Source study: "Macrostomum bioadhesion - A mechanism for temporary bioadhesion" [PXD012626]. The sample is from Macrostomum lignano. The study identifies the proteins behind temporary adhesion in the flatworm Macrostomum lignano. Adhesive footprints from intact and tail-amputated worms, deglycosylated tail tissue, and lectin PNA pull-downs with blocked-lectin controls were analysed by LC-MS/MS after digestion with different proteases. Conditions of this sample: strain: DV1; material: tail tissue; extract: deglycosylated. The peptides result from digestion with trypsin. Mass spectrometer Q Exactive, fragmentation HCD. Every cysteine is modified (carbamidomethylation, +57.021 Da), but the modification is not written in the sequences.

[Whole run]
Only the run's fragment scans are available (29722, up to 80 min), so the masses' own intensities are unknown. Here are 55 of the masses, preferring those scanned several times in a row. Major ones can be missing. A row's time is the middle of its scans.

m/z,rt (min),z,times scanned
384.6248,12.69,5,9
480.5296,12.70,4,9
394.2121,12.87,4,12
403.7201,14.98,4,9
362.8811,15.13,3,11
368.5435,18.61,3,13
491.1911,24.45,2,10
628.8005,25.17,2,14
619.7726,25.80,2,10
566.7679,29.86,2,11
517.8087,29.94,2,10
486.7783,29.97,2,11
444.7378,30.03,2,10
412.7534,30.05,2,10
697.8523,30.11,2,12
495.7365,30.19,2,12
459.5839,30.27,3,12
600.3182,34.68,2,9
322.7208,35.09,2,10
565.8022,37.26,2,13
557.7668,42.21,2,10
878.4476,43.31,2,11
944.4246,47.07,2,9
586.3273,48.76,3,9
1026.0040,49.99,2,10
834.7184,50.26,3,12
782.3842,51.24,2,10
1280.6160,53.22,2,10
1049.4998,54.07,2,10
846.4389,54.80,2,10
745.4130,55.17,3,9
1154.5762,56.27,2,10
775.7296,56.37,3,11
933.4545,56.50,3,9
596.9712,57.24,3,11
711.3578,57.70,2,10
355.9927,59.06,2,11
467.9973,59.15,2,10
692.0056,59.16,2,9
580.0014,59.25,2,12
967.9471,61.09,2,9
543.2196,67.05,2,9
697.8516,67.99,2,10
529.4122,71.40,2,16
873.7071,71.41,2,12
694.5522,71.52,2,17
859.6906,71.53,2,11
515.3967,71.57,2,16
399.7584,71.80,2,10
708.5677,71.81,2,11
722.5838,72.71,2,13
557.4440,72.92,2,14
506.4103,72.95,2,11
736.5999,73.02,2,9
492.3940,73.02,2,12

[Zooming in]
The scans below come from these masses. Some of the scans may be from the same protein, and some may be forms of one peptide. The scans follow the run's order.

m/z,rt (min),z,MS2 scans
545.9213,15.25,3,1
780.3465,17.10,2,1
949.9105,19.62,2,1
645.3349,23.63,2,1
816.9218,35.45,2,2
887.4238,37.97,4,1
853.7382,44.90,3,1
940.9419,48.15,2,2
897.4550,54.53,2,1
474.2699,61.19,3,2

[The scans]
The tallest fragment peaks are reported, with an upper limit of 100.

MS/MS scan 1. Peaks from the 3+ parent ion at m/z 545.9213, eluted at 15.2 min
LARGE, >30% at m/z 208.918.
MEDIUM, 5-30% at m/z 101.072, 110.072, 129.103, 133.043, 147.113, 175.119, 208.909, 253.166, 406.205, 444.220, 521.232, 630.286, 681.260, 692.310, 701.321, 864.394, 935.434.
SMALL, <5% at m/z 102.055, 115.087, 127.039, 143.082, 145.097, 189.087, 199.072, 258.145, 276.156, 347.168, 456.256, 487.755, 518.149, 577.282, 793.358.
Top hit: KASDNNAAATDATEEK, confident
Fragment matches:
  147.11 y1
  276.16 y2
  577.28 y5
  692.31 y6
  793.36 y7
  864.39 y8
  935.43 y9
  630.29 b6
  701.32 b7
  129.10 y1-18
  258.15 y2-18
  521.23 b11-18^2+
  102.06 immonium E

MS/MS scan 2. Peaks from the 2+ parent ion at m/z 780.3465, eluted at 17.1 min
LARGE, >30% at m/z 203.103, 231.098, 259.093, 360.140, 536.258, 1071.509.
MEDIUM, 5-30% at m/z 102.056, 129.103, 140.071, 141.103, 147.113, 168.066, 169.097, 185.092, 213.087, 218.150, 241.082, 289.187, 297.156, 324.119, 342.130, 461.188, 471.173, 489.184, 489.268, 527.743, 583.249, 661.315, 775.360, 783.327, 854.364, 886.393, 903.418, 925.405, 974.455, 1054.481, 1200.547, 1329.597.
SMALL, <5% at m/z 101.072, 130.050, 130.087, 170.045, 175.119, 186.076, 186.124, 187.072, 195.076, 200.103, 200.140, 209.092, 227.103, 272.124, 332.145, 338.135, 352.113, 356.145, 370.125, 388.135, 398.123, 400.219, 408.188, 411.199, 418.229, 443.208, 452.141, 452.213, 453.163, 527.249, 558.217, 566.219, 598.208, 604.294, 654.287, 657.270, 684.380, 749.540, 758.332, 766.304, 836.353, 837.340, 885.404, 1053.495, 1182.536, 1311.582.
Top hit: TEEEPAQNGDAEAAK, confident
Fragment matches:
  147.11 y1
  218.15 y2
  289.19 y3
  418.23 y4
  489.27 y5
  604.29 y6
  661.32 y7
  775.36 y8
  903.42 y9
  452.21 y9^2+
  974.46 y10
  1071.51 y11
  536.26 y11^2+
  1200.55 y12
  1329.60 y13
  231.10 b2
  360.14 b3
  489.18 b4
  657.27 b6
  129.10 y1-18
  130.09 y1-17
  200.14 y2-18
  400.22 y4-18
  758.33 y8-17
  885.40 y9-18
  886.39 y9-17
  443.21 y9-18^2+
  1053.50 y11-18
  1054.48 y11-17
  527.25 y11-18^2+
  527.74 y11-17^2+
  1182.54 y12-18
  1311.58 y13-18
  213.09 b2-18
  342.13 b3-18
  471.17 b4-18
  203.10 a2
  332.15 a3
  461.19 a4
  141.10 PA-28 internal
  169.10 PA internal
  187.07 DA internal
  200.10 AQ internal
  209.09 EP-18 internal
  227.10 EP internal
  241.08 EE-18 internal
  259.09 EE internal
  272.12 AEA internal
  297.16 PAQ internal
  338.14 EEP-18 internal
  356.15 EEP internal
  370.13 EEE-18 internal
  388.14 EEE internal
  411.20 PAQN internal
  583.25 PAQNGD internal
  101.07 immonium Q
  102.06 immonium E

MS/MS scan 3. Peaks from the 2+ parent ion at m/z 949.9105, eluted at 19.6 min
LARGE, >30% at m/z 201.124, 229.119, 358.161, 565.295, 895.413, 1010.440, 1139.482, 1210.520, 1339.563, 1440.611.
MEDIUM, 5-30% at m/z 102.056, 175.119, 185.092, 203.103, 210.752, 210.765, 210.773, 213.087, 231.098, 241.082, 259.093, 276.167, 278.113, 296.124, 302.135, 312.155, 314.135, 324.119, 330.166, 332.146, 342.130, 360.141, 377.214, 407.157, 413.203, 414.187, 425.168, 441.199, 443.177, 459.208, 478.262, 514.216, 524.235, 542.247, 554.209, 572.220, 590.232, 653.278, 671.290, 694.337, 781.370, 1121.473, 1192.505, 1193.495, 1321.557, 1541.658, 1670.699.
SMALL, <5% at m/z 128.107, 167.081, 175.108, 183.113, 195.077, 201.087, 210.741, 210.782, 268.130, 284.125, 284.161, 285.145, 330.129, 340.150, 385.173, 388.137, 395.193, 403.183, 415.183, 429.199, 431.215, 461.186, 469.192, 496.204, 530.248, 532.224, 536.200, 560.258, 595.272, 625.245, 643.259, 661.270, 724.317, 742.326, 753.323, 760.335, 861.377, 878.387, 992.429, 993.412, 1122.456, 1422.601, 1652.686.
Top hit: VEETTEAEDNSESTTTR, confident
Fragment matches:
  175.12 y1
  276.17 y2
  377.21 y3
  478.26 y4
  565.30 y5
  694.34 y6
  781.37 y7
  895.41 y8
  1010.44 y9
  1139.48 y10
  1210.52 y11
  1339.56 y12
  1440.61 y13
  1541.66 y14
  1670.70 y15
  229.12 b2
  358.16 b3
  459.21 b4
  560.26 b5
  760.34 b7
  878.39 y8-17
  992.43 y9-18
  993.41 y9-17
  1121.47 y10-18
  1122.46 y10-17
  1192.51 y11-18
  1193.50 y11-17
  1321.56 y12-18
  1422.60 y13-18
  1652.69 y15-18
  340.15 b3-18
  441.20 b4-18
  542.25 b5-18
  671.29 b6-18
  742.33 b7-18
  201.12 a2
  330.17 a3
  431.22 a4
  175.11 TT-28 internal
  185.09 TT-18 internal
  201.09 EA internal
  203.10 TT internal
  213.09 ET-18 internal
  231.10 ET internal
  241.08 EE-18 internal
  259.09 EE internal
  284.13 TEA-18 internal
  302.14 TEA internal
  314.14 ETT-18 internal
  330.13 EAE internal
  332.15 ETT internal
  342.13 EET-18 internal
  360.14 EET internal
  403.18 TTEA internal
  461.19 EETT internal
  102.06 immonium E

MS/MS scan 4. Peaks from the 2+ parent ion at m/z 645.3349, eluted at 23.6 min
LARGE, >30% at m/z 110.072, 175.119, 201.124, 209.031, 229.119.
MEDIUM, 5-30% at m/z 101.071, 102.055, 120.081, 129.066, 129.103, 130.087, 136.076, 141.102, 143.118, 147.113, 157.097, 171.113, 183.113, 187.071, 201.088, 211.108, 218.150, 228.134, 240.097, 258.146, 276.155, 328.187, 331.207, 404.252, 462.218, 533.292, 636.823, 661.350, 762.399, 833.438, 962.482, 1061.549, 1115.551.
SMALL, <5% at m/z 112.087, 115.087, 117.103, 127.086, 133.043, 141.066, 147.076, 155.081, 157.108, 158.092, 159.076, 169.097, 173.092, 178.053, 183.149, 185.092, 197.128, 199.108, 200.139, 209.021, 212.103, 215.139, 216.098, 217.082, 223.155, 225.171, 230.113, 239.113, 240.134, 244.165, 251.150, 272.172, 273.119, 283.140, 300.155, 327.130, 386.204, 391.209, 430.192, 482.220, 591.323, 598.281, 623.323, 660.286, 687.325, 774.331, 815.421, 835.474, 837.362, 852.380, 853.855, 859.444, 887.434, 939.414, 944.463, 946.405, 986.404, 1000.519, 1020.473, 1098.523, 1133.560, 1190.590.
Top hit: VEVEATQESVAK, confident
Fragment matches:
  147.11 y1
  218.15 y2
  404.25 y4
  533.29 y5
  661.35 y6
  762.40 y7
  833.44 y8
  962.48 y9
  1061.55 y10
  1190.59 y11
  229.12 b2
  328.19 b3
  129.10 y1-18
  130.09 y1-17
  200.14 y2-18
  815.42 y8-18
  944.46 y9-18
  211.11 b2-18
  201.12 a2
  636.82 p-17^2+
  143.12 VA-28 internal
  155.08 AT-18 internal
  171.11 VA internal
  173.09 AT internal
  201.09 EA internal
  212.10 TQ-18 internal
  217.08 ES internal
  230.11 TQ internal
  240.13 SVA-18 internal
  258.15 SVA internal
  300.16 VEA internal
  430.19 EATQ internal
  101.07 immonium Q
  102.06 immonium E

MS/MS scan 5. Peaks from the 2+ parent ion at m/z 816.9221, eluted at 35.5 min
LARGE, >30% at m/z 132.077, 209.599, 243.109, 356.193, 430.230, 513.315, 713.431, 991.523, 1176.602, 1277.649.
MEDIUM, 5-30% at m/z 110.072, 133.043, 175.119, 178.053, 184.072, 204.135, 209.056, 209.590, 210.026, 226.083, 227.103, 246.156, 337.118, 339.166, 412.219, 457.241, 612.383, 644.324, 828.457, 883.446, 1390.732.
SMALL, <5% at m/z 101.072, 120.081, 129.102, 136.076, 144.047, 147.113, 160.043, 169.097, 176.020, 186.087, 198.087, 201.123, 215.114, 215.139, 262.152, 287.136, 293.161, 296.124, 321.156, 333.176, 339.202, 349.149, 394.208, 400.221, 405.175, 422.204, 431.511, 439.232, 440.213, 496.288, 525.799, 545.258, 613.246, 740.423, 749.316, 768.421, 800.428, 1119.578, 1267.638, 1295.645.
Top hit: NQLTGQYDTVPAVAR, confident
Fragment matches:
  175.12 y1
  246.16 y2
  513.32 y5
  612.38 y6
  713.43 y7
  828.46 y8
  991.52 y9
  1119.58 y10
  1176.60 y11
  1277.65 y12
  1390.73 y13
  243.11 b2
  356.19 b3
  457.24 b4
  496.29 y5-17
  226.08 b2-17
  339.17 b3-17
  439.23 b4-18
  440.21 b4-17
  215.11 a2
  169.10 PA internal
  186.09 GQ internal
  201.12 TV internal
  215.14 LT internal
  287.14 TGQ internal
  339.20 PAVA internal
  349.15 GQY internal
  400.22 QLTG internal
  101.07 immonium Q
  136.08 immonium Y

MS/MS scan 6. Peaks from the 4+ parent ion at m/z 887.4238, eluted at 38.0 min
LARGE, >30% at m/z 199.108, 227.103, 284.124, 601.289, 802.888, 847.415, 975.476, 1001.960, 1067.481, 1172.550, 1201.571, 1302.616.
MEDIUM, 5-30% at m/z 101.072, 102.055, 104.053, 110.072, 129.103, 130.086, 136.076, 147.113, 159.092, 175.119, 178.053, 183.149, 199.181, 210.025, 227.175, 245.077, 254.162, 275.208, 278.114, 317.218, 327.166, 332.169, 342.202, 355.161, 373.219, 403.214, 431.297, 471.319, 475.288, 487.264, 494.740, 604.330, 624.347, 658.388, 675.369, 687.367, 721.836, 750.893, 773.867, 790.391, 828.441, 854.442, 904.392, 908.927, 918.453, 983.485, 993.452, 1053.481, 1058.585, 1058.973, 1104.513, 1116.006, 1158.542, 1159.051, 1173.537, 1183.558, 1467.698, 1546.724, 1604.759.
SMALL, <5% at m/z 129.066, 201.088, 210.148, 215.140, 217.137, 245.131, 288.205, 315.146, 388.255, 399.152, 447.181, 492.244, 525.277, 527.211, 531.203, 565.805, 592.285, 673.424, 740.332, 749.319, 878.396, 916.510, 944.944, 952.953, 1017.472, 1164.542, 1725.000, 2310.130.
Top hit: RPAAEVTEEAEAGGVHPDADMPLPEGAGDAESAGIK isolated at M+2, confident
Fragment matches:
  147.11 y1
  317.22 y3
  388.26 y4
  475.29 y5
  604.33 y6
  675.37 y7
  790.39 y8
  847.42 y9
  918.45 y10
  975.48 y11
  1104.51 y12
  1201.57 y13
  601.29 y13^2+
  254.16 b2
  525.28 b5
  624.35 b6
  854.44 b8
  983.49 b9
  492.24 b9^2+
  1183.56 b11
  592.29 b11^2+
  1467.70 b15
  1604.76 b16
  802.89 b16^2+
  908.93 b18^2+
  1001.96 b20^2+
  1067.48 b21^2+
  1116.01 b22^2+
  1172.55 b23^2+
  129.10 y1-18
  130.09 y1-17
  993.45 b20-17^2+
  1058.97 b21-17^2+
  101.07 AG-28 internal
  129.07 AG internal
  199.11 PE-28 internal
  201.09 AE internal
  227.10 PE internal
  284.12 PDA internal
  355.16 PEGA internal
  399.15 PDAD internal
  527.21 PEGAGD internal
  102.06 immonium E
  104.05 immonium M
  110.07 immonium H

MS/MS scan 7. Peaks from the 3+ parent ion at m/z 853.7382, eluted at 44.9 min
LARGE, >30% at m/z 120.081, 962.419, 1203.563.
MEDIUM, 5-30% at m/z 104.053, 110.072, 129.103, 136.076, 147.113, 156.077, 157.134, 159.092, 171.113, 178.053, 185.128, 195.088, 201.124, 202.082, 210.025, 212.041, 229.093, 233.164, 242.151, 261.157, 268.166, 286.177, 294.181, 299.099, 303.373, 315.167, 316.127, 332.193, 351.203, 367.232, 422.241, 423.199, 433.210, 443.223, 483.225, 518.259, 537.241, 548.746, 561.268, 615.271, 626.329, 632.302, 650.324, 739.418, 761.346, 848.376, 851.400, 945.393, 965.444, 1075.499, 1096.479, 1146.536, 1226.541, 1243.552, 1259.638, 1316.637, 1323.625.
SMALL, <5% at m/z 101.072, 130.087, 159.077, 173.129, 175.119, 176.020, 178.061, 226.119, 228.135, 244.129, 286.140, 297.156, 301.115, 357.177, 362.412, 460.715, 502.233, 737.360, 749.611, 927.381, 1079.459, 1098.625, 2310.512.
Top hit: GHLDNISNNMFIGAINSENGEANK, confident
Fragment matches:
  147.11 y1
  261.16 y2
  332.19 y3
  518.26 y5
  632.30 y6
  761.35 y7
  848.38 y8
  962.42 y9
  1075.50 y10
  1146.54 y11
  1203.56 y12
  1316.64 y13
  195.09 b2
  423.20 b4
  537.24 b5
  650.32 b6
  737.36 b7
  851.40 b8
  965.44 b9
  483.23 b9^2+
  1096.48 b10
  548.75 b10^2+
  1243.55 b11
  129.10 y1-18
  130.09 y1-17
  244.13 y2-17
  315.17 y3-17
  443.22 y4-18
  615.27 y6-17
  945.39 y9-17
  1079.46 b10-17
  157.13 AI-28 internal
  171.11 IG internal
  173.13 IS-28 internal
  185.13 AI internal
  201.12 IS internal
  202.08 SN internal
  228.14 NI internal
  229.09 NN internal
  242.15 IGA internal
  301.12 ENG internal
  316.13 SNN internal
  104.05 immonium M
  110.07 immonium H
  120.08 immonium F

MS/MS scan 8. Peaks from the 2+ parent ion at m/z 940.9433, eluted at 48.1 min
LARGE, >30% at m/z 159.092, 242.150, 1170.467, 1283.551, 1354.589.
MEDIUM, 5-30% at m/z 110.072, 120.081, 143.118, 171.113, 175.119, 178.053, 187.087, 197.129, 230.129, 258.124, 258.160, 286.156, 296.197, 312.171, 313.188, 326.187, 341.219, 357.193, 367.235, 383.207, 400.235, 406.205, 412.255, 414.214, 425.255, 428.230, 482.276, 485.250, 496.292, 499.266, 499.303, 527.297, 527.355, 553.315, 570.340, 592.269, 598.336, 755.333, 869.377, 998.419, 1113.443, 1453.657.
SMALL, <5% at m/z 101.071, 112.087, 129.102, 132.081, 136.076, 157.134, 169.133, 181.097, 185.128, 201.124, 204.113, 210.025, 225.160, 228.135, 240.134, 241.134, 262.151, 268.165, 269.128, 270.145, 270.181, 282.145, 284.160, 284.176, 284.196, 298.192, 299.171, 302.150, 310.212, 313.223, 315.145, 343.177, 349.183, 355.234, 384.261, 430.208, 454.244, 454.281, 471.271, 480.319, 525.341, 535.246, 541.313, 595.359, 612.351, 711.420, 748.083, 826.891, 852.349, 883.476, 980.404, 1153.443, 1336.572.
Top hit: GLAWVAIGDENYGEGSSR, confident
Fragment matches:
  175.12 y1
  262.15 y2
  349.18 y3
  406.21 y4
  535.25 y5
  592.27 y6
  755.33 y7
  869.38 y8
  998.42 y9
  1113.44 y10
  1170.47 y11
  1283.55 y12
  1354.59 y13
  1453.66 y14
  171.11 b2
  242.15 b3
  428.23 b4
  527.30 b5
  598.34 b6
  711.42 b7
  883.48 b9
  852.35 y8-17
  980.40 y9-18
  1153.44 y11-17
  1336.57 y13-18
  143.12 a2
  400.24 a4
  499.30 a5
  570.34 a6
  157.13 LA-28 internal
  185.13 LA internal
  230.13 AW-28 internal
  258.12 AW internal
  258.16 WV-28 internal
  284.20 VAI internal
  286.16 WV internal
  341.22 VAIG internal
  357.19 AWV internal
  112.09 immonium R-17
  136.08 immonium Y
  159.09 immonium W

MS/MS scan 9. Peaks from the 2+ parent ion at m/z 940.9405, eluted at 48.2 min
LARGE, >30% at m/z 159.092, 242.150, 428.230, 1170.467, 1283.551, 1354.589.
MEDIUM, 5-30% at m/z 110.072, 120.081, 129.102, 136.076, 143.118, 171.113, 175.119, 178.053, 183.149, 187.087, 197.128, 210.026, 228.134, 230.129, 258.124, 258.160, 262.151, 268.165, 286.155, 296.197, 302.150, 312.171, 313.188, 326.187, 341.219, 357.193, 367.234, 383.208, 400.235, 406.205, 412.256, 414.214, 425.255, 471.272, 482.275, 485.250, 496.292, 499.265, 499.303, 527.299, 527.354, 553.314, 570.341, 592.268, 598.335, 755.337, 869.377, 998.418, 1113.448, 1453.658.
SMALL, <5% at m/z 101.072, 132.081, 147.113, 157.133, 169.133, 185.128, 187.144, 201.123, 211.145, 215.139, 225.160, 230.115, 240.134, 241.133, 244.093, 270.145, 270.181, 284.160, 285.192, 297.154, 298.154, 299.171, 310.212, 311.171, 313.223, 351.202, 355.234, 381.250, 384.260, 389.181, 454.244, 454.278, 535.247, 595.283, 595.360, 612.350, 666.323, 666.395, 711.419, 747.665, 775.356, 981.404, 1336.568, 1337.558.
The same precursor as scan 8 and at about the same time. The peaks in common include scan 8's y7, y8, y9, y10, y11, y12, y13 and y14.
Top hit: GLAWVAIGDENYGEGSSR, confident
Fragment matches:
  175.12 y1
  262.15 y2
  406.21 y4
  535.25 y5
  592.27 y6
  755.34 y7
  869.38 y8
  998.42 y9
  1113.45 y10
  1170.47 y11
  1283.55 y12
  1354.59 y13
  1453.66 y14
  171.11 b2
  242.15 b3
  428.23 b4
  527.30 b5
  598.34 b6
  711.42 b7
  389.18 y4-17
  1336.57 y13-18
  1337.56 y13-17
  143.12 a2
  400.24 a4
  499.30 a5
  570.34 a6
  157.13 LA-28 internal
  185.13 LA internal
  230.13 AW-28 internal
  244.09 EN internal
  258.12 AW internal
  258.16 WV-28 internal
  286.16 WV internal
  341.22 VAIG internal
  357.19 AWV internal
  136.08 immonium Y
  159.09 immonium W

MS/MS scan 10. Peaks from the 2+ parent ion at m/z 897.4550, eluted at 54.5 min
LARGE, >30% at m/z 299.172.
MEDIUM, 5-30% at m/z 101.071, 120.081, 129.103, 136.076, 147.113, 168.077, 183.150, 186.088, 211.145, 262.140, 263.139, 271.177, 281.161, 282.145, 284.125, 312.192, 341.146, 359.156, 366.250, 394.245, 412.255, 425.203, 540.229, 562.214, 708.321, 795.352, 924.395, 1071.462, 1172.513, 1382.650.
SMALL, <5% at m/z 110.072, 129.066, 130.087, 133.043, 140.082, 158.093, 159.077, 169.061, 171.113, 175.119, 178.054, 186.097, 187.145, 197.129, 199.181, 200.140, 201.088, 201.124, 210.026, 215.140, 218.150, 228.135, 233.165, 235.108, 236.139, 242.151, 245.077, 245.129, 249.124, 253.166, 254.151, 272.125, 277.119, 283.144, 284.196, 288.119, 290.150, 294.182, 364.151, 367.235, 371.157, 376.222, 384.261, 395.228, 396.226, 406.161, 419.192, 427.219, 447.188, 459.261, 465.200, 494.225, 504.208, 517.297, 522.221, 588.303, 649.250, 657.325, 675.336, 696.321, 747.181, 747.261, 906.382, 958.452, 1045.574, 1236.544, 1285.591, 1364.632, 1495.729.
Top hit: QGLLPLTFESPADYDK, confident
Fragment matches:
  147.11 y1
  262.14 y2
  425.20 y3
  540.23 y4
  708.32 y6
  795.35 y7
  924.40 y8
  1071.46 y9
  1172.51 y10
  1285.59 y11
  1382.65 y12
  1495.73 y13
  186.09 b2
  299.17 b3
  412.26 b4
  129.10 y1-18
  130.09 y1-17
  522.22 y4-18
  906.38 y8-18
  1364.63 y12-18
  168.08 b2-18
  169.06 b2-17
  281.16 b3-18
  282.15 b3-17
  394.25 b4-18
  395.23 b4-17
  101.07 a1
  158.09 a2
  271.18 a3
  384.26 a4
  171.11 GL internal
  183.15 LP-28 internal
  187.15 LT-28 internal
  197.13 LT-18 internal
  211.15 LP internal
  215.14 LT internal
  249.12 TF internal
  277.12 FE internal
  284.13 PAD internal
  284.20 GLL internal
  294.18 PLT-18 internal
  312.19 PLT internal
  364.15 FES internal
  371.16 SPAD internal
  447.19 PADY internal
  459.26 PLTF internal
  465.20 TFES internal
  562.21 PADYD internal
  588.30 PLTFE internal
  675.34 PLTFES internal
  120.08 immonium F
  136.08 immonium Y

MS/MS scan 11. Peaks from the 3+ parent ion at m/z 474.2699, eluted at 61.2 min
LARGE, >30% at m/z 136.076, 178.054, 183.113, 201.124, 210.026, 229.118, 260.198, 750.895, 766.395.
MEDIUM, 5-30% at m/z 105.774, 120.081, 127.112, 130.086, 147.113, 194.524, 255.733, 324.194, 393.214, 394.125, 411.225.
Top hit: no confident match

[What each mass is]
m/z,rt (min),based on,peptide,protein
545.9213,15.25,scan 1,KASDNNAAATDATEEK,Uncharacterized protein (A0A267E1M5)
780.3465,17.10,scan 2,TEEEPAQNGDAEAAK,Uncharacterized protein (A0A267E1M5)
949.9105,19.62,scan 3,VEETTEAEDNSESTTTR,Uncharacterized protein (A0A267E1M5)
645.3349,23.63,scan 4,VEVEATQESVAK,Uncharacterized protein (A0A267E1M5)
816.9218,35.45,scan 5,NQLTGQYDTVPAVAR,"Aconitate hydratase, mitochondrial (A0A1I8GD75)"
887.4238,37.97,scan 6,RPAAEVTEEAEAGGVHPDADMPLPEGAGDAESAGIK isolated at M+2,Uncharacterized protein (A0A267E1M5)
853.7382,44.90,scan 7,GHLDNISNNMFIGAINSENGEANK,"Aconitate hydratase, mitochondrial (A0A1I8GD75)"
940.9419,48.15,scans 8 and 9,GLAWVAIGDENYGEGSSR,"Aconitate hydratase, mitochondrial (A0A1I8GD75)"
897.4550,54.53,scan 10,QGLLPLTFESPADYDK,"Aconitate hydratase, mitochondrial (A0A1I8GD75)"
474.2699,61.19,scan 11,unknown,-

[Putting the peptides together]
- Scans 1, 2, 3, 4 and 6: 5 peptides of Uncharacterized protein (BOX15_Mlig021163g1, A0A267E1M5). These scans cover residues 32-43, 55-69, 82-98 and 101-152 of its 167 residues.
- Scans 5, 7, 8, 9 and 10: 4 peptides of Aconitate hydratase, mitochondrial (A0A1I8GD75). These scans cover residues 626-649, 652-666, 672-689 and 720-735 of its 800 residues.